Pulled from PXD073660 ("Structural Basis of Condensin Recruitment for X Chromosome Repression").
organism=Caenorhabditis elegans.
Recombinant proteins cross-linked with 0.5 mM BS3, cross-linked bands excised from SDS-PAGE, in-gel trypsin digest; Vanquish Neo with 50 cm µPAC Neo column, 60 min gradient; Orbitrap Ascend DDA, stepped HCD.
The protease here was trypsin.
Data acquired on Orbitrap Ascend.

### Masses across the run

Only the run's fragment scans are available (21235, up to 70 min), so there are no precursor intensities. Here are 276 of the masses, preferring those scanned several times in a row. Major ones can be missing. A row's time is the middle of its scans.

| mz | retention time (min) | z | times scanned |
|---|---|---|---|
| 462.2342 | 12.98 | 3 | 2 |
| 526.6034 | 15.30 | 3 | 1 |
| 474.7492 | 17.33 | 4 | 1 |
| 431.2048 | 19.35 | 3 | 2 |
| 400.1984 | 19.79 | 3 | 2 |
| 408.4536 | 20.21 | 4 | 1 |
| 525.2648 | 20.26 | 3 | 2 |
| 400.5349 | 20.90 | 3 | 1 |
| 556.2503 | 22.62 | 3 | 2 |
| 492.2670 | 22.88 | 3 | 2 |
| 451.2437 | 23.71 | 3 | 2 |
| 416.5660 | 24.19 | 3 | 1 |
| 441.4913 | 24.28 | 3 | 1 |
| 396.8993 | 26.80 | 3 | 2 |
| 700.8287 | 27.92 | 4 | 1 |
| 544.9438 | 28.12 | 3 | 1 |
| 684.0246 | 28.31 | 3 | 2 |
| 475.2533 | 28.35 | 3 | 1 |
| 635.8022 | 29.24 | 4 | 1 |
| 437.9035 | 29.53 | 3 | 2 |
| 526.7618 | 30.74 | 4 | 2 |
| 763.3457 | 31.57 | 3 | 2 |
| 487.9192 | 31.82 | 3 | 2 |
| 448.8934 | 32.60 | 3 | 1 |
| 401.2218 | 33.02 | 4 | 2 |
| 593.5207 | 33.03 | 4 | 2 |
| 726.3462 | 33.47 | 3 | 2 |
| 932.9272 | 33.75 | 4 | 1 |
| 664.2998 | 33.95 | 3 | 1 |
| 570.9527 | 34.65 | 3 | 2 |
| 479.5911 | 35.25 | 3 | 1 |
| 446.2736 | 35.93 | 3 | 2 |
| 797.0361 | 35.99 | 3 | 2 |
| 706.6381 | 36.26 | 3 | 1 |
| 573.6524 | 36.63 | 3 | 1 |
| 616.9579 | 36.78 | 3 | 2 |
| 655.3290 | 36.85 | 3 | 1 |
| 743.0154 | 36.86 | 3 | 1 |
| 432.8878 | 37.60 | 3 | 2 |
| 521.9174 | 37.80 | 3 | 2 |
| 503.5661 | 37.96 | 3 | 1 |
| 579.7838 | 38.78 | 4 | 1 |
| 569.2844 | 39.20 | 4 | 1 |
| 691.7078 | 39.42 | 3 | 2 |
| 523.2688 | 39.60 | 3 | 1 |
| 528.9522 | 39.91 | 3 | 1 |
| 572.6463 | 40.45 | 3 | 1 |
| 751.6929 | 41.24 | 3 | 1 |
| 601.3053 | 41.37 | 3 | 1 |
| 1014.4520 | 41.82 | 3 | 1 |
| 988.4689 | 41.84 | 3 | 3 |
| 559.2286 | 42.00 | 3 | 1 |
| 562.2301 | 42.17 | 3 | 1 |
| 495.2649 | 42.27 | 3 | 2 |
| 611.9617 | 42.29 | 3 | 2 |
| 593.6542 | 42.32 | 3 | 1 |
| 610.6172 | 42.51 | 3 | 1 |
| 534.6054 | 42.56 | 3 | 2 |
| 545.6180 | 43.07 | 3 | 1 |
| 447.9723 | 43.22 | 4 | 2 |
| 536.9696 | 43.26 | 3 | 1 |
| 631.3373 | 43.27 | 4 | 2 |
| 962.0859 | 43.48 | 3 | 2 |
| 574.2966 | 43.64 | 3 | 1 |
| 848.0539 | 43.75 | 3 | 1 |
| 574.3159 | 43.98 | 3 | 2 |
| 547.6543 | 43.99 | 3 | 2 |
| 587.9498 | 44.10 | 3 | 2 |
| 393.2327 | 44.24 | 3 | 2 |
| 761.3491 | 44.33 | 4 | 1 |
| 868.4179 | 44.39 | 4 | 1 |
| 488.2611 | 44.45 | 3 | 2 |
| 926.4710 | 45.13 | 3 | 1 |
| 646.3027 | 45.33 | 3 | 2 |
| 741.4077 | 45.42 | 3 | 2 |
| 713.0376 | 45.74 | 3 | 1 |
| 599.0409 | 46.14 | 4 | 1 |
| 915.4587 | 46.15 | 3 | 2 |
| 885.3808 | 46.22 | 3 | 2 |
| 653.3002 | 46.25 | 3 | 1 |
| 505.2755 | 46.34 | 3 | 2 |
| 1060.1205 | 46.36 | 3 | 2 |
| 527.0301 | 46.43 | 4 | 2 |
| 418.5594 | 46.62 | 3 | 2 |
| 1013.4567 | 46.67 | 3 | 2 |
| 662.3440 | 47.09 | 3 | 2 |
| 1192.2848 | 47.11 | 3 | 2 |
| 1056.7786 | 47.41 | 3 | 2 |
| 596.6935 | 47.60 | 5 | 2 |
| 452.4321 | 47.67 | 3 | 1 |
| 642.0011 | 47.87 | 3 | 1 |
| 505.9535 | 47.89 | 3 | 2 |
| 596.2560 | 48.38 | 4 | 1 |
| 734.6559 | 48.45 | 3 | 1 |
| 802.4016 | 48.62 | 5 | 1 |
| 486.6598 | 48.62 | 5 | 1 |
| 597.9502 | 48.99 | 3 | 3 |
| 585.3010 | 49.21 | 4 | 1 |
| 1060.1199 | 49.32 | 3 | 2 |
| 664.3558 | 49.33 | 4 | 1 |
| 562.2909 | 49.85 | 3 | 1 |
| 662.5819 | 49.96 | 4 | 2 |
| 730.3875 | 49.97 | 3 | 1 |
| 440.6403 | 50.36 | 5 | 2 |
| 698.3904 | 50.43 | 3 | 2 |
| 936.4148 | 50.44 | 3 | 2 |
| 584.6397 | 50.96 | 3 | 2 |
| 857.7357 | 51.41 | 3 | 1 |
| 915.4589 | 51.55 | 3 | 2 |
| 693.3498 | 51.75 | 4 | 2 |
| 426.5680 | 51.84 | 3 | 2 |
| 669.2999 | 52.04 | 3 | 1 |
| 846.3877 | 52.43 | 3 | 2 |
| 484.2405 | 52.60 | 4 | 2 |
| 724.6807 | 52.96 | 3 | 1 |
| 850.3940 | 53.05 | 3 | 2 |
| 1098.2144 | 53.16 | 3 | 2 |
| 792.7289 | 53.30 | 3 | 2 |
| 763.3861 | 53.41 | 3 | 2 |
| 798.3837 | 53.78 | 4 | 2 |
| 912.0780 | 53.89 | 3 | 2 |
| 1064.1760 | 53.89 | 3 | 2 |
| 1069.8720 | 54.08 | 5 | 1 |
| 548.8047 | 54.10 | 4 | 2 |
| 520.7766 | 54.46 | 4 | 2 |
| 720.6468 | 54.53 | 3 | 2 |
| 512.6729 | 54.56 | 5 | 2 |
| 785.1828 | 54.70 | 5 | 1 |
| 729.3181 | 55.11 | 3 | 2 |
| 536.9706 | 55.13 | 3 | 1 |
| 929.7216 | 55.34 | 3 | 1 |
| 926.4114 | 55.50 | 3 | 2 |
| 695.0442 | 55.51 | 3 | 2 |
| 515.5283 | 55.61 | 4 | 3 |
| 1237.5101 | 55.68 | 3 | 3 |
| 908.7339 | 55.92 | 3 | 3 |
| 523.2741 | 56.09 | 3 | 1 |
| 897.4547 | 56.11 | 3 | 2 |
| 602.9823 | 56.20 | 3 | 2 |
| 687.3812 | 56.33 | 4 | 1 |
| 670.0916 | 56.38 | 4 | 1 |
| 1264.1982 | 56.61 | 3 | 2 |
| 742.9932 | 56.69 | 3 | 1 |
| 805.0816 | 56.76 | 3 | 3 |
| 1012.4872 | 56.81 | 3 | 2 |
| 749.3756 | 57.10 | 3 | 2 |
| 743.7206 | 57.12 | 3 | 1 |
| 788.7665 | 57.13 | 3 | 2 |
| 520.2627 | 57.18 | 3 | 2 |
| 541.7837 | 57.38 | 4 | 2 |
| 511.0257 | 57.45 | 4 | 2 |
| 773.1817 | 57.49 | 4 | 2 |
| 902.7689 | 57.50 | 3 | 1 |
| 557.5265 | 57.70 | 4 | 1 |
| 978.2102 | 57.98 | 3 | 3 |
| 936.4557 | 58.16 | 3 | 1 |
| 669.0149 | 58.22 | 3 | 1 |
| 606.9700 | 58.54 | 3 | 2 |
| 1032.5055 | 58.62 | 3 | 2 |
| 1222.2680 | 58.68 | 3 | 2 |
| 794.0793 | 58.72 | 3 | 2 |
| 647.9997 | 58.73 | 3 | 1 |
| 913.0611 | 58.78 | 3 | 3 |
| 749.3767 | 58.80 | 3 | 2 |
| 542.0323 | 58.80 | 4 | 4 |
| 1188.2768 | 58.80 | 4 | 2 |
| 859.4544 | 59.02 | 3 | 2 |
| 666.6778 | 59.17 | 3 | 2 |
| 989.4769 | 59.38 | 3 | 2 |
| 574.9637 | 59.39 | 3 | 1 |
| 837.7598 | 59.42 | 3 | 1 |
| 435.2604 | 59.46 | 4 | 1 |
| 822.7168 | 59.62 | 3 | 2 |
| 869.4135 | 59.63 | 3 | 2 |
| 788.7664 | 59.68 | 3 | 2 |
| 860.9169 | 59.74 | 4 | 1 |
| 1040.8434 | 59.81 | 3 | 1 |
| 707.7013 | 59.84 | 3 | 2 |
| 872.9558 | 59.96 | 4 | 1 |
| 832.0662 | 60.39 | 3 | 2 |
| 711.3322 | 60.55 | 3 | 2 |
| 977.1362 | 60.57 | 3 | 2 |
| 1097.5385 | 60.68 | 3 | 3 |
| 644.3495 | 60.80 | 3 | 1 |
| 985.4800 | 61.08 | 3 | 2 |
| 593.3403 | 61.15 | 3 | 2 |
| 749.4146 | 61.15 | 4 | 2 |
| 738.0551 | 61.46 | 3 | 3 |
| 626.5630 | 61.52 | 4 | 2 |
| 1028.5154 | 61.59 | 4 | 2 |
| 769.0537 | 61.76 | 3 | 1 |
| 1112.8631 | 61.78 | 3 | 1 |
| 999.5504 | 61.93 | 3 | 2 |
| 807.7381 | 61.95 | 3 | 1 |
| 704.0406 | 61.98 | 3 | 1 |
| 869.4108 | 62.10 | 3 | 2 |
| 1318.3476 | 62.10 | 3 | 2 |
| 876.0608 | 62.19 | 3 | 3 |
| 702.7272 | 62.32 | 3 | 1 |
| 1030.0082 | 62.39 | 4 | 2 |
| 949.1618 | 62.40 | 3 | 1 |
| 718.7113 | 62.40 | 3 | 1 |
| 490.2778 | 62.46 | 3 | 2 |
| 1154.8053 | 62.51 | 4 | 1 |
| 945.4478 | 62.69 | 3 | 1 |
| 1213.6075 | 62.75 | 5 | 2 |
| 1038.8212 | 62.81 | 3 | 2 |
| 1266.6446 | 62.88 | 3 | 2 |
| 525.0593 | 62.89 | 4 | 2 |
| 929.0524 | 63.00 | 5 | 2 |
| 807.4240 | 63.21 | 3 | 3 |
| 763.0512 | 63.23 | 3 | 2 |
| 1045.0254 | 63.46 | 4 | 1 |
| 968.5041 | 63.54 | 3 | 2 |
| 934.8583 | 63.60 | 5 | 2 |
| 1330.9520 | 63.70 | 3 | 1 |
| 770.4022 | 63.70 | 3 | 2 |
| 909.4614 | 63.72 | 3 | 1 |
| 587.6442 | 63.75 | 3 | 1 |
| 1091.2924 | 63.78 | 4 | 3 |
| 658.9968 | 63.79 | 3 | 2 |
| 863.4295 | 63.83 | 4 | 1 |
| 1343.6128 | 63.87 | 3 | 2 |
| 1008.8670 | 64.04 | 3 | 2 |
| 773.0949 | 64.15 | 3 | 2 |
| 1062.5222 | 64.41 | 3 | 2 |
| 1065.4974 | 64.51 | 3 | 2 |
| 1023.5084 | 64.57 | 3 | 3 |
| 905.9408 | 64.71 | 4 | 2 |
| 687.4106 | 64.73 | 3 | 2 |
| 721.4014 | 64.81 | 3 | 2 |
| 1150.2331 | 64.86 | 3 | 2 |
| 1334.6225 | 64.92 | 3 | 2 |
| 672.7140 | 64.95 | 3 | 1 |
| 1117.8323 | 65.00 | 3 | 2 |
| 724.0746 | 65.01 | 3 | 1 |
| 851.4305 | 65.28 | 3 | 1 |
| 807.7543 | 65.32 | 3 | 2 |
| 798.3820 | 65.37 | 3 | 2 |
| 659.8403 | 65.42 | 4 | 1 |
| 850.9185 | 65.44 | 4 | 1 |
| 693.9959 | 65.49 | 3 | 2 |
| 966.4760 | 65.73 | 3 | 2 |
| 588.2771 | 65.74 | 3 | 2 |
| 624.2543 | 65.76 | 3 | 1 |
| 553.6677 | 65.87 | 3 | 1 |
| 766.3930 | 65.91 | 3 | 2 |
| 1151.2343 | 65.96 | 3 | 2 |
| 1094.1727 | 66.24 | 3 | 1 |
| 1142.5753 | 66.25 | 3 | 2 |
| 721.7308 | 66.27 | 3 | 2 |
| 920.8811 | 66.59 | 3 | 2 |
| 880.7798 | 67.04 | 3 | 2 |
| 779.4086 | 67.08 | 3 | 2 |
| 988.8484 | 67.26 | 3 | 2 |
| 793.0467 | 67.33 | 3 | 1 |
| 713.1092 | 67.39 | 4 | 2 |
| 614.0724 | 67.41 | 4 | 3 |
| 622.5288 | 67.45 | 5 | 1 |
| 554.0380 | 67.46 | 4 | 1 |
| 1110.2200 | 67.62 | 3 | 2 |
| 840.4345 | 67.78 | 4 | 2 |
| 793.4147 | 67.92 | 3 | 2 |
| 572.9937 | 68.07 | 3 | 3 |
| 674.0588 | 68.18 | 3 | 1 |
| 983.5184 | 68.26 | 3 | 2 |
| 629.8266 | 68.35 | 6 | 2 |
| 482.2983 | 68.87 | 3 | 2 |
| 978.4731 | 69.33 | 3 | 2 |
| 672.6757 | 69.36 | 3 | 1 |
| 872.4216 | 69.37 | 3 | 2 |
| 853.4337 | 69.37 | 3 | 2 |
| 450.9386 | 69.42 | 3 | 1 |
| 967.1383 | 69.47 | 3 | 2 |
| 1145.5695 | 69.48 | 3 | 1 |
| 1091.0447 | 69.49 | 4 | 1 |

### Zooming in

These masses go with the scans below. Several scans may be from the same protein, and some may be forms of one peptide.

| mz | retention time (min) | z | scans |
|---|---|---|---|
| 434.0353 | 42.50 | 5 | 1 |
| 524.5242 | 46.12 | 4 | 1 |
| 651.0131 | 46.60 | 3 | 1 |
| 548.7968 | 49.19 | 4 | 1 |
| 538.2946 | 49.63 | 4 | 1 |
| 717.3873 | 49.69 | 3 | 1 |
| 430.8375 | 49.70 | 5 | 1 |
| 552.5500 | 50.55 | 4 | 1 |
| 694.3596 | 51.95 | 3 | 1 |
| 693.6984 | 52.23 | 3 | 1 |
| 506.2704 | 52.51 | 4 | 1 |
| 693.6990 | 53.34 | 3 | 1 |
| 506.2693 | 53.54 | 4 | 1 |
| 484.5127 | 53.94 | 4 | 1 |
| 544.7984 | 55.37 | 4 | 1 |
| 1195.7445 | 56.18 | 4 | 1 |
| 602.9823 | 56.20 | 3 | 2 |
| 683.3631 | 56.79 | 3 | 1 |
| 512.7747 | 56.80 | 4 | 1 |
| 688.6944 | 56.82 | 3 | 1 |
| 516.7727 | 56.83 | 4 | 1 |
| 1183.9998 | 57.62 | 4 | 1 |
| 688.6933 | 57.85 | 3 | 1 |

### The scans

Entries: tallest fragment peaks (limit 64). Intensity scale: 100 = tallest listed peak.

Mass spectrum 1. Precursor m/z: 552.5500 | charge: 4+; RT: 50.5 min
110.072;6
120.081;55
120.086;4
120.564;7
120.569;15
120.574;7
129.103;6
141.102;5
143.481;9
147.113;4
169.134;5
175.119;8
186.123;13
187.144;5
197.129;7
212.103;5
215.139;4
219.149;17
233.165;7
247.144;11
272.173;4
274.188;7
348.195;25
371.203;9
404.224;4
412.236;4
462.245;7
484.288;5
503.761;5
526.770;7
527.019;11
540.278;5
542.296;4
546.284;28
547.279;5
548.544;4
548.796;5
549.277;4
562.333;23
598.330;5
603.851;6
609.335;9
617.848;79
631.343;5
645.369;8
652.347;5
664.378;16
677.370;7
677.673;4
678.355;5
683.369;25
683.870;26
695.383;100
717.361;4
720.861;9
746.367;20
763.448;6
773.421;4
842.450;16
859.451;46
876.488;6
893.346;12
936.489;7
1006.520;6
Plausible peptides:
- (+57.02)-KLALTASHINQMFPNIHSK, unlikely, 20%
- K(+57.02)LALTASHINQMFPNIHSK, unlikely, 15%
Source protein: Condensin complex subunit dpy-26 (dpy-26, G5EGE9), if the peptide is right
Peak annotations under the best match:
mz,ion
110.072,Imm-H
120.081,Imm-F
129.103,y(1)-H2O
141.102,b(2)-H2O(2+)
147.113,y(1)
186.123,b(1)
187.144,internal LT-CO
197.129,internal LT-H2O
212.103,internal PN
215.139,internal LT
233.165,b(4)-H2O(2+)
348.195,y(6)(2+)
371.203,y(3)
412.236,b(11)(3+)
462.245,internal PNIH
484.288,y(4)
549.277,internal PNIHS
598.330,y(5)
609.335,b(11)-NH3(2+)
617.848,b(11)(2+)
677.370,y(6)-H2O
678.355,y(6)-NH3
683.369,b(12)(2+)
683.870,b(12)(2+) M+1
695.383,y(6)
842.450,y(7)

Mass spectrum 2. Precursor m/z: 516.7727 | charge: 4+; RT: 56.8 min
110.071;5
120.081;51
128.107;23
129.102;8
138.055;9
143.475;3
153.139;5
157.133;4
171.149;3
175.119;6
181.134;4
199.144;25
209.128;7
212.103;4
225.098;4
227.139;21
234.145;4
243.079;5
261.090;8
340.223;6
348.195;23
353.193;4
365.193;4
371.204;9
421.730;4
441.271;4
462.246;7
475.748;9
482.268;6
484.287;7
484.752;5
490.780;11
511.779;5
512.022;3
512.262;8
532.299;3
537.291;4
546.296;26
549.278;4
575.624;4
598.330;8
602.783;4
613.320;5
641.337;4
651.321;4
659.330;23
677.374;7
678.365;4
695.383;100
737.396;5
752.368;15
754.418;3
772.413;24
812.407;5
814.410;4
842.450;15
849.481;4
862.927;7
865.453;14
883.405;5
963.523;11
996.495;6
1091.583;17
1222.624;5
Plausible peptides:
- (+42.01)-LALTASHINQMFPNIHSK, likely, 80%
Source protein: Condensin complex subunit dpy-26 (dpy-26, G5EGE9), if the peptide is right
Peak annotations:
mz,ion
110.071,Imm-H
120.081,Imm-F
128.107,a(1)
129.102,y(1)-H2O
199.144,a(2)
209.128,b(2)-H2O
212.103,internal PN
225.098,internal SH
227.139,b(2)
234.145,y(2)
340.223,b(3)
348.195,y(6)(2+)
353.193,y(3)-H2O
365.193,internal HIN
371.204,y(3)
421.730,y(7)(2+)
441.271,b(4)
462.246,internal PNIH
482.268,b(9)(2+)
484.287,y(4)
537.291,b(10)-H2O(2+)
546.296,b(10)(2+)
549.278,internal PNIHS
575.624,y(15)(3+)
598.330,y(5)
613.320,y(16)(3+)
677.374,y(6)-H2O
695.383,y(6)
812.407,y(14)(2+)
842.450,y(7)
849.481,b(8)
862.927,y(15)(2+)
963.523,b(9)
1091.583,b(10)
1222.624,b(11)

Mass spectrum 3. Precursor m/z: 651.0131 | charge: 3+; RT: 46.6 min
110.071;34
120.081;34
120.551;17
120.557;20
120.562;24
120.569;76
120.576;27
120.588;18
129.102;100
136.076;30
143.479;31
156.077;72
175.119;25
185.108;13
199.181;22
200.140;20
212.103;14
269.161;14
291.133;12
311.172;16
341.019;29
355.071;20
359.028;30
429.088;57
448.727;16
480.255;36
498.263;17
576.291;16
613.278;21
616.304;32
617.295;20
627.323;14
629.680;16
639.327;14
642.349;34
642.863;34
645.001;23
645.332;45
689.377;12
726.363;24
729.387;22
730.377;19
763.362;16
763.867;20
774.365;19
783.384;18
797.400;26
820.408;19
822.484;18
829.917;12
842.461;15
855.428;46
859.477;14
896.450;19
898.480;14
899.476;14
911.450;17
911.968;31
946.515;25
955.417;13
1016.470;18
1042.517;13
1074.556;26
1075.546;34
Plausible peptides:
- KLALTASHINQM(+15.99)FPNIH, confident, 99%
Source protein: Condensin complex subunit dpy-26 (dpy-26, G5EGE9)
Peak annotations:
mz,ion
110.071,Imm-H
120.081,Imm-F
156.077,y(1)
269.161,y(2)
480.255,y(4)
627.323,y(5)
629.680,precursor-CH4SO(3+)
645.001,precursor-H2O(3+)
645.332,precursor-NH3(3+)
763.362,y(13)(2+)
763.867,y(13)(2+) M+1
774.365,y(6)
822.484,b(8)
855.428,y(15)(2+)
898.480,b(16)(2+)
911.968,y(16)(2+)
1016.470,y(8)

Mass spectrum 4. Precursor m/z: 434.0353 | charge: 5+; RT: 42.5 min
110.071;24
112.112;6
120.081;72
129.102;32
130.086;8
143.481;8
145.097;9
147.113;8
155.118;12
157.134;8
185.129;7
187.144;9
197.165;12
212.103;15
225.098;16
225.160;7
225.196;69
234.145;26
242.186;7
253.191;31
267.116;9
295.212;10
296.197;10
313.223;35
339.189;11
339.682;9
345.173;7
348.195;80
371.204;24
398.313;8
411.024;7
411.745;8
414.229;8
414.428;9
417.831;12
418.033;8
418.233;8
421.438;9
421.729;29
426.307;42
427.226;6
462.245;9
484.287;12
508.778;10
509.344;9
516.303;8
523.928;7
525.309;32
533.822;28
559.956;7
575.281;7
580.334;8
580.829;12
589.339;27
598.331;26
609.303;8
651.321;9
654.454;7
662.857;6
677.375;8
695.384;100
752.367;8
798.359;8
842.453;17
Relative to scan 3, this peptide measures about 215.12 Da heavier. Shifted by that mass: scan 3's y(1) to 371.204 (y(3) here), y(2) to 484.287 (y(4) here), y(4) to 695.384 (y(6) here), y(5) to 842.453 (y(7) here).
Plausible peptides:
- KLALTASHINQM(+15.99)FPNIHSK, confident, 99%
Source protein: Condensin complex subunit dpy-26 (dpy-26, G5EGE9)
Peak annotations:
mz,ion
110.071,Imm-H
120.081,Imm-F
129.102,y(1)-H2O
130.086,y(1)-NH3
147.113,y(1)
157.134,internal LA-CO
185.129,internal LA
212.103,internal PN
225.098,internal SH
225.160,b(2)-NH3
234.145,y(2)
242.186,b(2)
295.212,b(3)-H2O
296.197,b(3)-NH3
313.223,b(3)
339.189,y(6)-H2O(2+)
339.682,y(6)-NH3(2+)
348.195,y(6)(2+)
371.204,y(3)
398.313,a(4)
411.745,b(8)(2+)
421.729,y(7)(2+)
426.307,b(4)
462.245,internal PNIH
484.287,y(4)
509.344,b(5)-H2O
516.303,b(10)-H2O(2+)
525.309,b(10)(2+)
580.334,b(11)-H2O(2+)
580.829,b(11)-NH3(2+)
589.339,b(11)(2+)
598.331,y(5)
662.857,b(12)(2+)
677.375,y(6)-H2O
695.384,y(6)
842.453,y(7)

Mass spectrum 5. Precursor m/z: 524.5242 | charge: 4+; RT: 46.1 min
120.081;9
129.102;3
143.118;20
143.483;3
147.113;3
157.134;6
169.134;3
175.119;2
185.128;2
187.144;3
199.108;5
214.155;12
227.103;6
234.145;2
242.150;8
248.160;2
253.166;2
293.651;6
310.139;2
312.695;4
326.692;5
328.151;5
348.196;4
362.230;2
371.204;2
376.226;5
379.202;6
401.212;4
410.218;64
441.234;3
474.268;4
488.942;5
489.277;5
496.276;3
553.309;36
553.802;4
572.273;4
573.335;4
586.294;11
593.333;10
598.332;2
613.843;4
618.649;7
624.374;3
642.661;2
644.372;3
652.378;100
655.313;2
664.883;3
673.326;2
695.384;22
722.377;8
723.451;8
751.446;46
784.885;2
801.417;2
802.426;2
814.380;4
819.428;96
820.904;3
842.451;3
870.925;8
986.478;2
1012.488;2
Compared with scan 4, this peptide measures about 71.07 Da lighter. Recurring here: that scan's y(1), y(2), y(3), y(5), y(6), y(6)(2+) and y(7). Shifted by that mass, divided by the ion's charge: that scan's b(3) to 242.150 (b(2) here), b(11)(2+) to 553.802 (b(10)(2+) here).
Plausible peptides:
- (+57.02)-LALTASHINQM(+15.99)FPNIHSK, likely, 70%
Source protein: Condensin complex subunit dpy-26 (dpy-26, G5EGE9), if the peptide is right
Peak annotations:
mz,ion
120.081,Imm-F
129.102,y(1)-H2O
143.118,a(1)
147.113,y(1)
214.155,a(2)
234.145,y(2)
242.150,b(2)
348.196,y(6)(2+)
371.204,y(3)
553.802,b(10)(2+)
598.332,y(5)
618.649,y(16)(3+)
695.384,y(6)
784.885,y(13)(2+)
842.451,y(7)
870.925,y(15)(2+)

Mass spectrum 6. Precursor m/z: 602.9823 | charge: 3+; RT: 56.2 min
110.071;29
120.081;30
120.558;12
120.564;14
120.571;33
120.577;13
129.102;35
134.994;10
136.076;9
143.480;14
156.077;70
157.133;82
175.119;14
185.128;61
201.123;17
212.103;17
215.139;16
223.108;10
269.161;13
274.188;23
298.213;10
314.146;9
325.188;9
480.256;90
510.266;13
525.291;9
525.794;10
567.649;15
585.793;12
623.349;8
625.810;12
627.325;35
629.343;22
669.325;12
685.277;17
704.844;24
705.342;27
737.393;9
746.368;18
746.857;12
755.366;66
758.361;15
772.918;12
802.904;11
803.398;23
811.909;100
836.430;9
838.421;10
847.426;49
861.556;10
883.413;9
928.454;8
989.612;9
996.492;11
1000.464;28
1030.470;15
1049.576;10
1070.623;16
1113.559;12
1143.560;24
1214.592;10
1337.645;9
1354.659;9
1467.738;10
Against scan 3, the neutral mass is about 144.09 Da lighter. Recurring here: scan 3's y(1), y(2), y(4) and y(5).
Plausible peptides:
- LALTASHINQMFPNIH, confident, 99%
Source protein: Condensin complex subunit dpy-26 (dpy-26, G5EGE9)
Peak annotations:
mz,ion
110.071,Imm-H
120.081,Imm-F
156.077,y(1)
157.133,a(2)
185.128,b(2)
212.103,internal PN
215.139,internal LT
269.161,y(2)
298.213,b(3)
325.188,internal PNI
480.256,y(4)
525.291,b(10)(2+)
525.794,b(10)(2+) M+1
625.810,y(10)(2+)
627.325,y(5)
669.325,y(11)(2+)
704.844,y(12)(2+)
705.342,y(12)(2+) M+1
746.368,y(13)-H2O(2+)
746.857,y(13)-NH3(2+)
755.366,y(13)(2+)
758.361,y(6)
802.904,y(14)-H2O(2+)
803.398,y(14)-NH3(2+)
811.909,y(14)(2+)
838.421,y(15)-H2O(2+)
847.426,y(15)(2+)
1000.464,y(8)
1049.576,b(10)
1113.559,y(9)
1337.645,y(11)

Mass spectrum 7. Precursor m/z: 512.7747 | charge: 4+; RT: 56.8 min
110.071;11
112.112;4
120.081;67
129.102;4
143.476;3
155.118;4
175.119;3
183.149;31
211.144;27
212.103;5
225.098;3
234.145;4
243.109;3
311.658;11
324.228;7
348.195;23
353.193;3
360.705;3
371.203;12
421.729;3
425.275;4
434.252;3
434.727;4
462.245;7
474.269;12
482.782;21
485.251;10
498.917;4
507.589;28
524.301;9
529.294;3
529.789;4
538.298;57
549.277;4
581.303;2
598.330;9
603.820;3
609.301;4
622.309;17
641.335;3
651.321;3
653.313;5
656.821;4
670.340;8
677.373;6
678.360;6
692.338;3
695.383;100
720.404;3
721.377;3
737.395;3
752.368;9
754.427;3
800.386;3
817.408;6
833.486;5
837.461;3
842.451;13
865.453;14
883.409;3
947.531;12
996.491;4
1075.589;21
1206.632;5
Compared with scan 4, this peptide measures about 118.07 Da lighter. The peaks in common include that scan's y(2), y(3), y(5), y(6), y(6)(2+), y(7) and y(7)(2+). Moved by the same mass, divided by the ion's charge: that scan's b(12)(2+) to 603.820 (b(11)(2+) here).
Plausible peptides:
- (+26.02)-LALTASHINQMFPNIHSK, likely, 80%
Source protein: Condensin complex subunit dpy-26 (dpy-26, G5EGE9), if the peptide is right
Peak annotations:
mz,ion
110.071,Imm-H
112.112,a(1)
120.081,Imm-F
129.102,y(1)-H2O
183.149,a(2)
211.144,b(2)
212.103,internal PN
225.098,internal SH
234.145,y(2)
243.109,internal NQ
324.228,b(3)
348.195,y(6)(2+)
353.193,y(3)-H2O
360.705,b(7)(2+)
371.203,y(3)
421.729,y(7)(2+)
425.275,b(4)
462.245,internal PNIH
474.269,b(9)(2+)
529.294,b(10)-H2O(2+)
529.789,b(10)-NH3(2+)
538.298,b(10)(2+)
549.277,internal PNIHS
581.303,y(5)-NH3
598.330,y(5)
603.820,b(11)(2+)
677.373,y(6)-H2O
678.360,y(6)-NH3
695.383,y(6)
720.404,b(7)
833.486,b(8)
842.451,y(7)
947.531,b(9)
1075.589,b(10)
1206.632,b(11)

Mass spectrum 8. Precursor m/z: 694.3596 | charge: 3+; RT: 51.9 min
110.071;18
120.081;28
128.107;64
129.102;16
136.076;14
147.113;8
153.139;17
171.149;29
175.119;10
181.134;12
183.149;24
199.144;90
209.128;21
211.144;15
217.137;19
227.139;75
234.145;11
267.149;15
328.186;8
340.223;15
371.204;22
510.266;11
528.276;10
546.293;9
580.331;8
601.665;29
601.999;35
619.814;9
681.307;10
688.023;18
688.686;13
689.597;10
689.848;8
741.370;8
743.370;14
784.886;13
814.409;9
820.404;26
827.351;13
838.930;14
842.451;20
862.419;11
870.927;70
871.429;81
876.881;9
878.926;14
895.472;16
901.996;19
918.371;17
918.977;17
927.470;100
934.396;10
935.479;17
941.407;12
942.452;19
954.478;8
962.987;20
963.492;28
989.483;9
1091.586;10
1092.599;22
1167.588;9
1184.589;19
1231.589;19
Against scan 4, the neutral mass is about 85.08 Da lighter. The peaks in common include that scan's y(1), y(2), y(3) and y(7).
Plausible peptides:
- (+43.01)-LALTASHINQM(+15.99)FPNIHSK, likely, 80%
Source protein: Condensin complex subunit dpy-26 (dpy-26, G5EGE9), if the peptide is right
Peak annotations:
mz,ion
110.071,Imm-H
120.081,Imm-F
129.102,a(1)
147.113,y(1)
234.145,y(2)
371.204,y(3)
688.686,precursor-NH3(3+)
741.370,y(12)(2+)
784.886,y(13)(2+)
820.404,y(14)(2+)
838.930,y(15)-CH4SO(2+)
842.451,y(7)
862.419,y(15)-NH3(2+)
870.927,y(15)(2+)
871.429,y(15)(2+) M+1
895.472,y(16)-CH4SO(2+)
927.470,y(16)(2+)
954.478,y(17)-NH3(2+)
962.987,y(17)(2+)
963.492,y(17)(2+) M+1
989.483,y(8)
1167.588,y(10)-CH4SO
1231.589,y(10)

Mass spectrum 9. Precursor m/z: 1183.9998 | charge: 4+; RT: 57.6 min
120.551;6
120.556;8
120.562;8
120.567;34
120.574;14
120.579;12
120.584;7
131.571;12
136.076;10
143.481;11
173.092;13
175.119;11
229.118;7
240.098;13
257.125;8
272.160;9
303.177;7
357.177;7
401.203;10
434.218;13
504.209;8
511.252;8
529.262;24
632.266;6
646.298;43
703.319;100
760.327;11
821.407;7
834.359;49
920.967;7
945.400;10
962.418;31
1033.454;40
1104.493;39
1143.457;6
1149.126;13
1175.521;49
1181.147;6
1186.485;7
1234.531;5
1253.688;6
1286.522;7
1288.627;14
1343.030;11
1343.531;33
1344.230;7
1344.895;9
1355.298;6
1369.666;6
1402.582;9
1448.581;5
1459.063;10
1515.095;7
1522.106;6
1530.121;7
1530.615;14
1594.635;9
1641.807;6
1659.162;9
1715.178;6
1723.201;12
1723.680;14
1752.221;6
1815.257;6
Plausible peptides:
- TAVEQPFDDDFANDYYDEDRYDPNYEQQLAAAQMGPDMQR with an M+1 precursor, unlikely, 15%
- TAVEQPFDDDFANDYYDEDRYDPNYEQ(+0.98)QLAAAQMGPDMQR, unlikely, 10%
Source protein: Condensin complex subunit dpy-26 (dpy-26, G5EGE9), if the peptide is right
Peak annotations under the best match:
mz,ion
136.076,Imm-Y
173.092,b(2)
175.119,y(1)
229.118,internal VE
257.125,internal QQ
272.160,b(3)
303.177,y(2)
357.177,internal VEQ
401.203,b(4)
434.218,y(3)
504.209,internal PNYE
511.252,b(5)-H2O
529.262,b(5)
632.266,internal PNYEQ
646.298,y(5)
703.319,y(6)
760.327,internal PNYEQQ
834.359,y(7)
945.400,y(8)-NH3
962.418,y(8)
1033.454,y(9)
1104.493,y(10)
1175.521,y(11)
1343.030,b(22)(2+)
1343.531,b(22)(2+) M+1
1448.581,b(24)(2+)
1530.121,b(25)(2+)
1530.615,b(25)(2+) M+1
1594.635,b(26)(2+)

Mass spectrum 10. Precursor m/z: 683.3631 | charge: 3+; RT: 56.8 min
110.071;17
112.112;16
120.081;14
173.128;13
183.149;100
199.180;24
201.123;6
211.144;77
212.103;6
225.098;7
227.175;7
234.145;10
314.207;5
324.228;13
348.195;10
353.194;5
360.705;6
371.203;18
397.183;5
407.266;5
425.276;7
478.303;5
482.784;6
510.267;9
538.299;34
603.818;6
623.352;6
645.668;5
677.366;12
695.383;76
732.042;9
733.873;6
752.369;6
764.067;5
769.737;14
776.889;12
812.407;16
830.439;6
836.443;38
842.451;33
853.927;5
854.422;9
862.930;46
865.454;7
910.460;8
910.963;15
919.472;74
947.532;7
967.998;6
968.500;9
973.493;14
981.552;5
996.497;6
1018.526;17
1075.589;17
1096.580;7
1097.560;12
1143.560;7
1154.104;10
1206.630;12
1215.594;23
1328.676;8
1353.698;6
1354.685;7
Plausible peptides:
- (+26.02)-LALTASHINQMFPNIHSK, possible, 45%
Source protein: Condensin complex subunit dpy-26 (dpy-26, G5EGE9), if the peptide is right
Peak annotations:
mz,ion
110.071,Imm-H
112.112,a(1)
120.081,Imm-F
183.149,a(2)
211.144,b(2)
212.103,internal PN
225.098,internal SH
234.145,y(2)
324.228,b(3)
348.195,y(6)(2+)
353.194,y(3)-H2O
360.705,b(7)(2+)
371.203,y(3)
397.183,internal TASH
407.266,b(4)-H2O
425.276,b(4)
478.303,b(5)-H2O
538.299,b(10)(2+)
603.818,b(11)(2+)
695.383,y(6)
776.889,y(13)(2+)
812.407,y(14)(2+)
830.439,b(15)-H2O(2+)
842.451,y(7)
853.927,y(15)-H2O(2+)
854.422,y(15)-NH3(2+)
862.930,y(15)(2+)
910.460,y(16)-H2O(2+)
910.963,y(16)-NH3(2+)
919.472,y(16)(2+)
947.532,b(9)
973.493,y(8)
1075.589,b(10)
1206.630,b(11)
1215.594,y(10)
1328.676,y(11)
1353.698,b(12)

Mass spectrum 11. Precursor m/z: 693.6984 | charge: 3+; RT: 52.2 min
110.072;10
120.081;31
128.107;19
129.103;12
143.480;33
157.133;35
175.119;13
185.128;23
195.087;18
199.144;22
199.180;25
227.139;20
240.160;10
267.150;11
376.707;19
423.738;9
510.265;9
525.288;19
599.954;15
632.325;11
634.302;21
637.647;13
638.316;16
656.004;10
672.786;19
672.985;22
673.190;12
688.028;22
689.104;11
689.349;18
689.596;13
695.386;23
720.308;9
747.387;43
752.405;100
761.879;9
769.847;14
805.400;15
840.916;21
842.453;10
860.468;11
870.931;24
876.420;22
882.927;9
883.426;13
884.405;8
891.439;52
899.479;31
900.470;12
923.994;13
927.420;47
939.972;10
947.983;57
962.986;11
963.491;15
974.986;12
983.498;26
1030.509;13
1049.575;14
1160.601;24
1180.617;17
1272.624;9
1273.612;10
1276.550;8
Against scan 6, the neutral mass is about 272.15 Da heavier. Shared peaks include that scan's b(2), b(10) and b(10)(2+). Shifted by that mass, divided by the ion's charge: scan 6's y(4) to 752.405 (y(6) here), y(5) to 899.479 (y(7) here), y(6) to 1030.509 (y(8) here), y(8) to 1272.624 (y(10) here), y(10)(2+) to 761.879 (y(12)(2+) here).
Plausible peptides:
- LALTASHINQMFPNIH(+57.02)SK, likely, 70%
Source protein: Condensin complex subunit dpy-26 (dpy-26, G5EGE9), if the peptide is right
Peak annotations:
mz,ion
110.072,Imm-H
120.081,Imm-F
129.103,y(1)-H2O
157.133,a(2)
185.128,b(2)
376.707,y(6)(2+)
525.288,b(10)(2+)
632.325,y(16)(3+)
638.316,y(5)-NH3
656.004,y(17)(3+)
688.028,precursor-NH3(3+)
752.405,y(6)
761.879,y(12)(2+)
805.400,y(13)(2+)
840.916,y(14)(2+)
882.927,y(15)-NH3(2+)
883.426,y(15)-NH3(2+) M+1
891.439,y(15)(2+)
899.479,y(7)
947.983,y(16)(2+)
974.986,y(17)-NH3(2+)
983.498,y(17)(2+)
1030.509,y(8)
1049.575,b(10)
1180.617,b(11)
1272.624,y(10)

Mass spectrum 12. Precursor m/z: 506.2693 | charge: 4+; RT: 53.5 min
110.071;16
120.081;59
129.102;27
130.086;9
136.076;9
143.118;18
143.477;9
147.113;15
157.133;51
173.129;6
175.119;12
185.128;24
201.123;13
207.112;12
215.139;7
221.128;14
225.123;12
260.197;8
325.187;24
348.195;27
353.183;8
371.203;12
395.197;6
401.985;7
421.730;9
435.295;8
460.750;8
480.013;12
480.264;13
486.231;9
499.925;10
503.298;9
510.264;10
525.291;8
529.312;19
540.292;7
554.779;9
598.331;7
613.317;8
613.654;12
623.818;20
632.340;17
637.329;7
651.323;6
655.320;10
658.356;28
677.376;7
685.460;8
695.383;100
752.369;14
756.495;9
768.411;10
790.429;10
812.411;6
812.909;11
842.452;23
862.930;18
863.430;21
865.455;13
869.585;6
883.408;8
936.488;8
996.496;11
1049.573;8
Against scan 6, the neutral mass is about 215.12 Da heavier. The peaks in common include scan 6's b(2), b(10) and b(10)(2+). Shifted by that mass, divided by the ion's charge: that scan's y(1) to 371.203 (y(3) here), y(4) to 695.383 (y(6) here), y(5) to 842.452 (y(7) here), y(12)(2+) to 812.411 (y(14)(2+) here), y(13)(2+) to 862.930 (y(15)(2+) here).
Plausible peptides:
- LALTASHINQMFPNIHSK, confident, 99%
Source protein: Condensin complex subunit dpy-26 (dpy-26, G5EGE9)
Peak annotations:
mz,ion
110.071,Imm-H
120.081,Imm-F
129.102,y(1)-H2O
130.086,y(1)-NH3
147.113,y(1)
157.133,a(2)
185.128,b(2)
215.139,internal LT
325.187,internal PNI
348.195,y(6)(2+)
371.203,y(3)
421.730,y(7)(2+)
525.291,b(10)(2+)
598.331,y(5)
613.317,y(16)(3+)
613.654,y(16)(3+) M+1
677.376,y(6)-H2O
695.383,y(6)
812.411,y(14)(2+)
812.909,y(14)(2+) M+1
842.452,y(7)
862.930,y(15)(2+)
863.430,y(15)(2+) M+1
1049.573,b(10)

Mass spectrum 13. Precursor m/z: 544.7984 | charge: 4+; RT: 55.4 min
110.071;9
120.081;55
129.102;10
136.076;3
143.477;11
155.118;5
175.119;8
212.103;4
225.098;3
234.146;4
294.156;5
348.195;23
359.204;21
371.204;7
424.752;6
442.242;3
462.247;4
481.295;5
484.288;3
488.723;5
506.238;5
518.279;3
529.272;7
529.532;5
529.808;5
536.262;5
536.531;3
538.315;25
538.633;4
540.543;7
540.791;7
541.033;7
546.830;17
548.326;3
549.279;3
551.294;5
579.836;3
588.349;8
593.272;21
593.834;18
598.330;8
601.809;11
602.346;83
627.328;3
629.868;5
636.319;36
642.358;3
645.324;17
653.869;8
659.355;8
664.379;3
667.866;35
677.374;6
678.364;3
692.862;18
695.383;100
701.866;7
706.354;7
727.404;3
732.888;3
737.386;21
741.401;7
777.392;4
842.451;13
Relative to scan 4, the neutral mass is about 10.02 Da heavier. The peaks in common include scan 4's y(2), y(3), y(4), y(5), y(6), y(6)(2+) and y(7). Moved by the same mass, divided by the ion's charge: that scan's b(12)(2+) to 667.866.
Plausible peptides:
- (+26.02)-KLALTASHINQMFPNIHSK, probable, 85%
Source protein: Condensin complex subunit dpy-26 (dpy-26, G5EGE9)
Peak annotations:
mz,ion
110.071,Imm-H
120.081,Imm-F
129.102,y(1)-H2O
155.118,b(1)
212.103,internal PN
225.098,internal SH
234.146,y(2)
348.195,y(6)(2+)
371.204,y(3)
424.752,b(8)(2+)
462.247,internal PNIH
481.295,b(9)(2+)
484.288,y(4)
529.808,b(10)-NH3(2+)
538.315,b(10)(2+)
540.543,precursor-NH3(4+)
540.791,precursor-NH3(4+) M+1
549.279,internal PNIHS
593.834,b(11)-NH3(2+)
598.330,y(5)
602.346,b(11)(2+)
659.355,b(12)-NH3(2+)
667.866,b(12)(2+)
677.374,y(6)-H2O
695.383,y(6)
732.888,b(13)-NH3(2+)
741.401,b(13)(2+)
842.451,y(7)

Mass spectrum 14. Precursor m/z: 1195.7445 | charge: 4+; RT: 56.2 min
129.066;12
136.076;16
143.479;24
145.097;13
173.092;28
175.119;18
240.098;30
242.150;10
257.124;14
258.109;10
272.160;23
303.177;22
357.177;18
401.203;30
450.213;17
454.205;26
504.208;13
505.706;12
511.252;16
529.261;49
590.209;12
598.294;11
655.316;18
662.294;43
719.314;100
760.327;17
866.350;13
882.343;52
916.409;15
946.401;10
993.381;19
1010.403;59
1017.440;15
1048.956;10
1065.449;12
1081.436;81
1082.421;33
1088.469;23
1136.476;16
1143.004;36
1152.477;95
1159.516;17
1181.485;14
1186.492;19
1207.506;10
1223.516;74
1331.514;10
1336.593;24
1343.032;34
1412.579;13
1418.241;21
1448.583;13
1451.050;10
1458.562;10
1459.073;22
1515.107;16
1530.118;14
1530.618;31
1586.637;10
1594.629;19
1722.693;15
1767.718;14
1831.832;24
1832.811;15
Plausible peptides:
- TAVEQPFDDDFANDYYDEDRYDPNYEQQLAAAQM(+31.99)GPDM(+15.99)QR, probable, 90%
Source protein: Condensin complex subunit dpy-26 (dpy-26, G5EGE9)
Peak annotations:
mz,ion
136.076,Imm-Y
145.097,a(2)
173.092,b(2)
175.119,y(1)
240.098,internal EQ-H2O
242.150,internal QL
257.124,internal QQ
258.109,internal EQ
272.160,b(3)
303.177,y(2)
357.177,internal VEQ
401.203,b(4)
450.213,y(3)
504.208,internal PNYE
505.706,y(8)(2+)
511.252,b(5)-H2O
529.261,b(5)
590.209,internal PFDDD
598.294,y(5)-CH4SO
655.316,y(6)-CH4SO
662.294,y(5)
719.314,y(6)
760.327,internal PNYEQQ
882.343,y(7)
946.401,y(8)-CH4SO
993.381,y(8)-NH3
1010.403,y(8)
1017.440,y(9)-CH4SO
1081.436,y(9)
1152.477,y(10)
1159.516,y(11)-CH4SO
1223.516,y(11)
1343.032,b(22)(2+)
1448.583,b(24)(2+)
1530.118,b(25)(2+)
1530.618,b(25)(2+) M+1
1594.629,b(26)(2+)
1722.693,b(28)(2+)

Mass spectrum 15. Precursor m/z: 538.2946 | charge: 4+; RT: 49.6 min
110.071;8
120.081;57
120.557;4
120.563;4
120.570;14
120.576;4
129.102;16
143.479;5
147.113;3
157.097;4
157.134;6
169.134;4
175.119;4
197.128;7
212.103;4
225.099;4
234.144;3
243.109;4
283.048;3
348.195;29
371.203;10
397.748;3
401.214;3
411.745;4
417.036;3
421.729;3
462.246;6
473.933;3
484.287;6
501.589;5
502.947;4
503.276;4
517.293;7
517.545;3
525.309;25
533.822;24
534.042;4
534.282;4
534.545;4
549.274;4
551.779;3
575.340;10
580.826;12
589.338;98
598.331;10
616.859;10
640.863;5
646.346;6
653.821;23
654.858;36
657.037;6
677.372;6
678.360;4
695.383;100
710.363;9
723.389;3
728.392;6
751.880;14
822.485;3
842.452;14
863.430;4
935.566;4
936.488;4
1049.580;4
Relative to scan 4, this peptide measures about 15.99 Da lighter. Shared peaks include scan 4's y(2), y(3), y(4), y(5), y(6), y(6)(2+), y(7) and y(7)(2+). Moved by the same mass, divided by the ion's charge: that scan's b(12)(2+) to 654.858.
Plausible peptides:
- KLALTASHINQMFPNIHSK, confident, 99%
Source protein: Condensin complex subunit dpy-26 (dpy-26, G5EGE9)
Peak annotations:
mz,ion
110.071,Imm-H
120.081,Imm-F
129.102,y(1)-H2O
147.113,y(1)
212.103,internal PN
225.099,internal SH
234.144,y(2)
243.109,internal NQ
348.195,y(6)(2+)
371.203,y(3)
411.745,b(8)(2+)
421.729,y(7)(2+)
462.246,internal PNIH
484.287,y(4)
525.309,b(10)(2+)
534.042,precursor-NH3(4+)
549.274,internal PNIHS
580.826,b(11)-NH3(2+)
589.338,b(11)(2+)
598.331,y(5)
646.346,b(12)-NH3(2+)
654.858,b(12)(2+)
677.372,y(6)-H2O
678.360,y(6)-NH3
695.383,y(6)
728.392,b(13)(2+)
822.485,b(8)
842.452,y(7)
935.566,b(9)

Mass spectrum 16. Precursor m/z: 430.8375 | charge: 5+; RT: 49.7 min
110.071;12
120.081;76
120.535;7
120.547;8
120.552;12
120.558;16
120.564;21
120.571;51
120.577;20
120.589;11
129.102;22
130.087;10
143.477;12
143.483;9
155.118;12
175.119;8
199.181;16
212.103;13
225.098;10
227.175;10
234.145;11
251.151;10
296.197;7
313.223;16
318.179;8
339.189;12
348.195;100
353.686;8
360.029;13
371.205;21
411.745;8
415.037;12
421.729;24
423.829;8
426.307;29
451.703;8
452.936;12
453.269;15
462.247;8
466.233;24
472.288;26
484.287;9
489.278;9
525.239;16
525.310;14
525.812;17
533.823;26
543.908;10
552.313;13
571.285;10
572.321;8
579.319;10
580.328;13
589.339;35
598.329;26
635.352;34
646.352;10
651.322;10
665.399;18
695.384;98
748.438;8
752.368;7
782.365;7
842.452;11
Same neutral mass as scan 15, in a different charge state and at about the same time. Shared peaks include scan 15's y(2), y(3), y(4), y(5), y(6), y(6)(2+), y(7) and y(7)(2+).
Plausible peptides:
- KLALTASHINQMFPNIHSK, confident, 99%
Source protein: Condensin complex subunit dpy-26 (dpy-26, G5EGE9)
Peak annotations:
mz,ion
110.071,Imm-H
120.081,Imm-F
129.102,y(1)-H2O
130.087,y(1)-NH3
212.103,internal PN
225.098,internal SH
234.145,y(2)
251.151,internal HI
296.197,b(3)-NH3
313.223,b(3)
339.189,y(6)-H2O(2+)
348.195,y(6)(2+)
371.205,y(3)
411.745,b(8)(2+)
421.729,y(7)(2+)
426.307,b(4)
462.247,internal PNIH
484.287,y(4)
525.310,b(10)(2+)
525.812,b(10)(2+) M+1
589.339,b(11)(2+)
598.329,y(5)
695.384,y(6)
842.452,y(7)

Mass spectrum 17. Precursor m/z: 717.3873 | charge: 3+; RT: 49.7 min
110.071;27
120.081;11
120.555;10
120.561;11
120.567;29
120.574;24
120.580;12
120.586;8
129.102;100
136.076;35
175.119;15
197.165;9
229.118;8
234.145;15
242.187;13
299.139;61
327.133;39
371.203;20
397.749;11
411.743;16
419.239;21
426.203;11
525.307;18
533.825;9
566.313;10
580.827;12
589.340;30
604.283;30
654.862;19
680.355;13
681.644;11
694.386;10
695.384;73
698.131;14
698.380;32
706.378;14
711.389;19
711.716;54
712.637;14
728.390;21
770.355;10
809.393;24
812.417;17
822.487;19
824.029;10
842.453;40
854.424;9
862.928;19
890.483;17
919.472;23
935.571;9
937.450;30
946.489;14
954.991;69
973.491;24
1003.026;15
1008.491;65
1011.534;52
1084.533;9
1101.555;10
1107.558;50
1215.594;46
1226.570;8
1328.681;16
Same neutral mass as scan 15, at another charge and at about the same time. Recurring here: that scan's b(10)(2+), b(11)(2+), b(12)(2+), b(13)(2+), y(2), y(3), y(6) and y(7).
Plausible peptides:
- KLALTASHINQMFPNIHSK, confident, 99%
Source protein: Condensin complex subunit dpy-26 (dpy-26, G5EGE9)
Peak annotations:
mz,ion
110.071,Imm-H
120.081,Imm-F
129.102,y(1)-H2O
234.145,y(2)
242.187,b(2)
371.203,y(3)
411.743,b(8)(2+)
525.307,b(10)(2+)
580.827,b(11)-NH3(2+)
589.340,b(11)(2+)
654.862,b(12)(2+)
695.384,y(6)
711.389,precursor-H2O(3+)
711.716,precursor-NH3(3+)
728.390,b(13)(2+)
812.417,y(14)(2+)
822.487,b(8)
842.453,y(7)
854.424,y(15)-NH3(2+)
862.928,y(15)(2+)
890.483,b(16)(2+)
919.472,y(16)(2+)
935.571,b(9)
946.489,y(17)-NH3(2+)
954.991,y(17)(2+)
973.491,y(8)
1003.026,y(18)-NH3(2+)
1011.534,y(18)(2+)
1084.533,y(9)-NH3
1101.555,y(9)
1215.594,y(10)
1328.681,y(11)

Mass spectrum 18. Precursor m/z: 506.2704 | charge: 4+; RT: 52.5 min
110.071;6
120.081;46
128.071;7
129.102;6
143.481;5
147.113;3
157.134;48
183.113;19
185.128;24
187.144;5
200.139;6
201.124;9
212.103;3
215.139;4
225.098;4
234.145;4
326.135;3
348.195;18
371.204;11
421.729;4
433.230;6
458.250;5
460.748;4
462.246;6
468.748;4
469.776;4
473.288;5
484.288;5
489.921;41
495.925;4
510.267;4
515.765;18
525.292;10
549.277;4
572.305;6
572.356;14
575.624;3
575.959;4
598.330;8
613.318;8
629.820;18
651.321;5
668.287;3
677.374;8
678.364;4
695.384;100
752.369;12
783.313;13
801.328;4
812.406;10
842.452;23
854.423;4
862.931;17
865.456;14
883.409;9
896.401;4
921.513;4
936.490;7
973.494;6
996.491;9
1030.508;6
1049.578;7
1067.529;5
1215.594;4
Same precursor as scan 12. Recurring here: that scan's y(5), y(6), y(6)(2+), y(7), y(7)(2+), y(14)(2+), y(15)(2+) and y(16)(3+).
Plausible peptides:
- LALTASHINQMFPNIHSK, confident, 99%
Source protein: Condensin complex subunit dpy-26 (dpy-26, G5EGE9)
Peak annotations:
mz,ion
110.071,Imm-H
120.081,Imm-F
129.102,y(1)-H2O
147.113,y(1)
157.134,a(2)
185.128,b(2)
187.144,internal LT-CO
212.103,internal PN
215.139,internal LT
225.098,internal SH
234.145,y(2)
348.195,y(6)(2+)
371.204,y(3)
421.729,y(7)(2+)
462.246,internal PNIH
484.288,y(4)
525.292,b(10)(2+)
549.277,internal PNIHS
575.624,y(15)(3+)
575.959,y(15)(3+) M+1
598.330,y(5)
613.318,y(16)(3+)
677.374,y(6)-H2O
695.384,y(6)
812.406,y(14)(2+)
842.452,y(7)
854.423,y(15)-NH3(2+)
862.931,y(15)(2+)
921.513,b(9)
973.494,y(8)
1049.578,b(10)
1215.594,y(10)

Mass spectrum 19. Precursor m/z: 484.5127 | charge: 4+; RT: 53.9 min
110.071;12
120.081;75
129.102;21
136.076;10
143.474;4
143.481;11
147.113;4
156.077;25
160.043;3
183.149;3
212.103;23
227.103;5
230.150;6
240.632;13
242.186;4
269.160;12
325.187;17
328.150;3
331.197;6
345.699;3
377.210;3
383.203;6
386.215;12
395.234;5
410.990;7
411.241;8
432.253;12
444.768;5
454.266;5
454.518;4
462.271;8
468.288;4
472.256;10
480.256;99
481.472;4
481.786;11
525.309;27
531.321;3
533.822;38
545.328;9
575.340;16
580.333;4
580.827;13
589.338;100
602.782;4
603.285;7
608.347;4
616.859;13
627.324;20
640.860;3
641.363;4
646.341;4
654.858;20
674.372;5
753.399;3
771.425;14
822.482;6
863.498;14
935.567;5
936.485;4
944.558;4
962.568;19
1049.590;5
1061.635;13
Relative to scan 3, the neutral mass is about 16.00 Da lighter. Recurring here: scan 3's b(8), y(1), y(2), y(4) and y(5).
Plausible peptides:
- KLALTASHINQMFPNIH, confident, 99%
Source protein: Condensin complex subunit dpy-26 (dpy-26, G5EGE9)
Peak annotations:
mz,ion
110.071,Imm-H
120.081,Imm-F
156.077,y(1)
212.103,internal PN
240.632,y(4)(2+)
242.186,b(2)
269.160,y(2)
325.187,internal PNI
383.203,y(3)
468.288,b(9)(2+)
472.256,internal FPNI
480.256,y(4)
525.309,b(10)(2+)
580.333,b(11)-H2O(2+)
580.827,b(11)-NH3(2+)
589.338,b(11)(2+)
627.324,y(5)
646.341,b(12)-NH3(2+)
654.858,b(12)(2+)
822.482,b(8)
935.567,b(9)

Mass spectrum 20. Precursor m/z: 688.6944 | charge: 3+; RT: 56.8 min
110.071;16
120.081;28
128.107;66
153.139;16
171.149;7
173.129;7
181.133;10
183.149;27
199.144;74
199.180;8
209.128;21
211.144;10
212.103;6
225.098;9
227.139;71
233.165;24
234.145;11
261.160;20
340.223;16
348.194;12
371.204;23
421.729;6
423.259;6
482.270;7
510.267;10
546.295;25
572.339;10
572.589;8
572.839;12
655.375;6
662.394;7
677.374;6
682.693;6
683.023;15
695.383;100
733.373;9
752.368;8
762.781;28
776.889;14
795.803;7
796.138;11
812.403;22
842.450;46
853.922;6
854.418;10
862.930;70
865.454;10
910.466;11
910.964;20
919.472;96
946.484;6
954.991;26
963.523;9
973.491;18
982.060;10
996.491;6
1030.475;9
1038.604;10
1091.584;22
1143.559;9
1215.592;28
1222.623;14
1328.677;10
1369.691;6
Against scan 18, this peptide measures about 42.01 Da heavier. Recurring here: that scan's y(6), y(6)(2+), y(7), y(7)(2+), y(8), y(10), y(14)(2+) and y(15)(2+). Moved by the same mass, divided by the ion's charge: that scan's b(2) to 227.139, b(9) to 963.523, b(10) to 1091.584, b(10)(2+) to 546.295.
Plausible peptides:
- (+42.01)-LALTASHINQMFPNIHSK, likely, 65%
Source protein: Condensin complex subunit dpy-26 (dpy-26, G5EGE9), if the peptide is right
Peak annotations:
mz,ion
110.071,Imm-H
120.081,Imm-F
128.107,a(1)
199.144,a(2)
209.128,b(2)-H2O
212.103,internal PN
225.098,internal SH
227.139,b(2)
234.145,y(2)
340.223,b(3)
348.194,y(6)(2+)
371.204,y(3)
421.729,y(7)(2+)
423.259,b(4)-H2O
482.270,b(9)(2+)
546.295,b(10)(2+)
677.374,y(6)-H2O
682.693,precursor-H2O(3+)
683.023,precursor-NH3(3+)
695.383,y(6)
733.373,y(12)(2+)
776.889,y(13)(2+)
812.403,y(14)(2+)
842.450,y(7)
853.922,y(15)-H2O(2+)
854.418,y(15)-NH3(2+)
862.930,y(15)(2+)
910.466,y(16)-H2O(2+)
910.964,y(16)-NH3(2+)
919.472,y(16)(2+)
954.991,y(17)(2+)
963.523,b(9)
973.491,y(8)
1091.584,b(10)
1215.592,y(10)
1222.623,b(11)
1328.677,y(11)
1369.691,b(12)

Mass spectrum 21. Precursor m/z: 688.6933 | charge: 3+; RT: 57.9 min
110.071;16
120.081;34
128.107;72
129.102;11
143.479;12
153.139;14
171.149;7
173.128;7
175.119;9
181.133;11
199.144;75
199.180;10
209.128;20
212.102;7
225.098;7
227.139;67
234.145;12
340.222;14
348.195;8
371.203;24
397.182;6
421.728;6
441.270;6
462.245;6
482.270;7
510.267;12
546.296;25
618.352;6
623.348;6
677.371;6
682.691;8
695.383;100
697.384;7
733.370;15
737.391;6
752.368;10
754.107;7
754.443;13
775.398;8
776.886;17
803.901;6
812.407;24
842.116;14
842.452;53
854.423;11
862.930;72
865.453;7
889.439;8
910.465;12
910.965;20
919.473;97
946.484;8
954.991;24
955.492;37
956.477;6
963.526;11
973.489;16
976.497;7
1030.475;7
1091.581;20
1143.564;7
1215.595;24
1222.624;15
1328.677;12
Relative to scan 18, this peptide measures about 42.01 Da heavier. Recurring here: that scan's y(6), y(6)(2+), y(7), y(7)(2+), y(8), y(10), y(14)(2+) and y(15)(2+). Moved by the same mass, divided by the ion's charge: scan 18's b(2) to 227.139, b(9) to 963.526, b(10) to 1091.581, b(10)(2+) to 546.296.
Plausible peptides:
- (+42.01)-LALTASHINQMFPNIHSK, likely, 65%
Source protein: Condensin complex subunit dpy-26 (dpy-26, G5EGE9), if the peptide is right
Peak annotations:
mz,ion
110.071,Imm-H
120.081,Imm-F
128.107,a(1)
129.102,y(1)-H2O
199.144,a(2)
209.128,b(2)-H2O
212.102,internal PN
225.098,internal SH
227.139,b(2)
234.145,y(2)
340.222,b(3)
348.195,y(6)(2+)
371.203,y(3)
397.182,internal TASH
421.728,y(7)(2+)
441.270,b(4)
462.245,internal PNIH
482.270,b(9)(2+)
546.296,b(10)(2+)
677.371,y(6)-H2O
682.691,precursor-H2O(3+)
695.383,y(6)
733.370,y(12)(2+)
776.886,y(13)(2+)
803.901,y(14)-NH3(2+)
812.407,y(14)(2+)
842.452,y(7)
854.423,y(15)-NH3(2+)
862.930,y(15)(2+)
910.465,y(16)-H2O(2+)
910.965,y(16)-NH3(2+)
919.473,y(16)(2+)
954.991,y(17)(2+)
955.492,y(17)(2+) M+1
963.526,b(9)
973.489,y(8)
1091.581,b(10)
1215.595,y(10)
1222.624,b(11)
1328.677,y(11)

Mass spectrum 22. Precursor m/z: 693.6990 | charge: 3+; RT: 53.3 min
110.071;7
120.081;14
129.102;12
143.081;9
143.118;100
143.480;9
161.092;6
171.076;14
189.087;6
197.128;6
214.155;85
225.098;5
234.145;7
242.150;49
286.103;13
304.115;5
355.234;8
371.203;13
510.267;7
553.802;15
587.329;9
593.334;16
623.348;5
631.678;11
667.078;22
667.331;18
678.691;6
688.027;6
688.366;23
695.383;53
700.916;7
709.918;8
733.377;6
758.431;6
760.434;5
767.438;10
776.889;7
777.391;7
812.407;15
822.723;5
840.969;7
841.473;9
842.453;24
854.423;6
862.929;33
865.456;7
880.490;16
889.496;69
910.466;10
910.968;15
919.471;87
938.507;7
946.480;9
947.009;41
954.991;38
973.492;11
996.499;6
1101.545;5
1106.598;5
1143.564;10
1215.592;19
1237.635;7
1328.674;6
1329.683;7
Compared with scan 18, the neutral mass is about 57.02 Da heavier. Shared peaks include that scan's y(2), y(3), y(6), y(7), y(8), y(10), y(14)(2+) and y(15)(2+). Shifted by that mass, divided by the ion's charge: scan 18's b(2) to 242.150, b(10) to 1106.598, b(10)(2+) to 553.802.
Plausible peptides:
- (+57.02)-LALTASHINQMFPNIHSK, likely, 75%
Source protein: Condensin complex subunit dpy-26 (dpy-26, G5EGE9), if the peptide is right
Peak annotations:
mz,ion
110.071,Imm-H
120.081,Imm-F
129.102,y(1)-H2O
143.118,a(1)
214.155,a(2)
225.098,internal SH
234.145,y(2)
242.150,b(2)
355.234,b(3)
371.203,y(3)
553.802,b(10)(2+)
688.027,precursor-NH3(3+)
695.383,y(6)
733.377,y(12)(2+)
776.889,y(13)(2+)
777.391,y(13)(2+) M+1
812.407,y(14)(2+)
842.453,y(7)
854.423,y(15)-NH3(2+)
862.929,y(15)(2+)
910.466,y(16)-H2O(2+)
910.968,y(16)-H2O(2+) M+1
919.471,y(16)(2+)
946.480,y(17)-NH3(2+)
954.991,y(17)(2+)
973.492,y(8)
1101.545,y(9)
1106.598,b(10)
1215.592,y(10)
1237.635,b(11)
1328.674,y(11)
1329.683,y(11) M+1

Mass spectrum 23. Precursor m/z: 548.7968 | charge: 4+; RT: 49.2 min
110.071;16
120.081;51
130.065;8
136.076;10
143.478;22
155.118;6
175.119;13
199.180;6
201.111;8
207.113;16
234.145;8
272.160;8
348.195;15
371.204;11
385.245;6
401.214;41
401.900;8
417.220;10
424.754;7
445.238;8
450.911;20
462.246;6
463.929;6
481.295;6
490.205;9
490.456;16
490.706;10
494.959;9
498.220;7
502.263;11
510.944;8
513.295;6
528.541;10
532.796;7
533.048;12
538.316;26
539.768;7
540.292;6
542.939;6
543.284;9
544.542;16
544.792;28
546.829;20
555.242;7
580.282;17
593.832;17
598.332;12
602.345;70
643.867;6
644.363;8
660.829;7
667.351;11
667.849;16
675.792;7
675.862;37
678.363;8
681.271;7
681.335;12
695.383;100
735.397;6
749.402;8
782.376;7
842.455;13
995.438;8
Compared with scan 13, the neutral mass is about 15.99 Da heavier. Recurring here: scan 13's b(10)(2+), b(11)(2+), y(2), y(3), y(5), y(6), y(6)(2+) and y(7). Moved by the same mass, divided by the ion's charge: that scan's b(12)(2+) to 675.862, b(13)(2+) to 749.402.
Plausible peptides:
- (+26.02)-KLALTASHINQM(+15.99)FPNIHSK, probable, 85%
Source protein: Condensin complex subunit dpy-26 (dpy-26, G5EGE9)
Peak annotations:
mz,ion
110.071,Imm-H
120.081,Imm-F
155.118,b(1)
234.145,y(2)
348.195,y(6)(2+)
371.204,y(3)
401.900,b(11)(3+)
424.754,b(8)(2+)
450.911,b(12)(3+)
462.246,internal PNIH
481.295,b(9)(2+)
532.796,precursor-CH4SO(4+)
533.048,precursor-CH4SO(4+) M+1
538.316,b(10)(2+)
544.542,precursor-NH3(4+)
544.792,precursor-NH3(4+) M+1
593.832,b(11)-NH3(2+)
598.332,y(5)
602.345,b(11)(2+)
667.351,b(12)-NH3(2+)
667.849,b(12)-NH3(2+) M+1
675.862,b(12)(2+)
678.363,y(6)-NH3
695.383,y(6)
749.402,b(13)(2+)
842.455,y(7)

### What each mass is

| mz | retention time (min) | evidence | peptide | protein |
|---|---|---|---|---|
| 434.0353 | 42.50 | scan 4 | KLALTASHINQM(+15.99)FPNIHSK | dpy-26 |
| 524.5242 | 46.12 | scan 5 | (+57.02)-LALTASHINQM(+15.99)FPNIHSK (uncertain) | dpy-26, if the peptide is right |
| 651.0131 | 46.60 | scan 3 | KLALTASHINQM(+15.99)FPNIH | dpy-26 |
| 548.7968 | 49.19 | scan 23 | (+26.02)-KLALTASHINQM(+15.99)FPNIHSK | dpy-26 |
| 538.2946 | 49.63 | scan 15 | KLALTASHINQMFPNIHSK | dpy-26 |
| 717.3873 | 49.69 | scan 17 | KLALTASHINQMFPNIHSK | dpy-26 |
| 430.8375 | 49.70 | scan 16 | KLALTASHINQMFPNIHSK | dpy-26 |
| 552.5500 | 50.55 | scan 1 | (+57.02)-KLALTASHINQMFPNIHSK (only a guess) | dpy-26, if the peptide is right |
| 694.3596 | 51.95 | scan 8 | (+43.01)-LALTASHINQM(+15.99)FPNIHSK (uncertain) | dpy-26, if the peptide is right |
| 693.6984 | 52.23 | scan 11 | LALTASHINQMFPNIH(+57.02)SK (uncertain) | dpy-26, if the peptide is right |
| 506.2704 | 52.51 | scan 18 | LALTASHINQMFPNIHSK | dpy-26 |
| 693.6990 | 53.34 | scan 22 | (+57.02)-LALTASHINQMFPNIHSK (uncertain) | dpy-26, if the peptide is right |
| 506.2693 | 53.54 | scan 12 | LALTASHINQMFPNIHSK | dpy-26 |
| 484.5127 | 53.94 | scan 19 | KLALTASHINQMFPNIH | dpy-26 |
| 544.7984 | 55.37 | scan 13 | (+26.02)-KLALTASHINQMFPNIHSK | dpy-26 |
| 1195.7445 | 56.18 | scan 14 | TAVEQPFDDDFANDYYDEDRYDPNYEQQLAAAQM(+31.99)GPDM(+15.99)QR | dpy-26 |
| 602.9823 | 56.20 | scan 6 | LALTASHINQMFPNIH | dpy-26 |
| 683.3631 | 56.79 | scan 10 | (+26.02)-LALTASHINQMFPNIHSK (only a guess) | dpy-26, if the peptide is right |
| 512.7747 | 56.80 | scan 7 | (+26.02)-LALTASHINQMFPNIHSK (uncertain) | dpy-26, if the peptide is right |
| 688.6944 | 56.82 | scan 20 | (+42.01)-LALTASHINQMFPNIHSK (uncertain) | dpy-26, if the peptide is right |
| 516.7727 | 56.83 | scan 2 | (+42.01)-LALTASHINQMFPNIHSK (uncertain) | dpy-26, if the peptide is right |
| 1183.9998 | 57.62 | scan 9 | TAVEQPFDDDFANDYYDEDRYDPNYEQQLAAAQMGPDMQR with an M+1 precursor (only a guess) | dpy-26, if the peptide is right |
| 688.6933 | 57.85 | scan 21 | (+42.01)-LALTASHINQMFPNIHSK (uncertain) | dpy-26, if the peptide is right |

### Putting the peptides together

- Scans 3, 4, 6, 12, 13, 14, 15, 16, 17, 18, 19 and 23: 5 peptides of Condensin complex subunit dpy-26 (dpy-26, G5EGE9). These scans cover residues 918-976 of its 1263 residues. Scans 1, 2, 5, 7, 8, 9, 10, 11, 20, 21 and 22 may belong here too.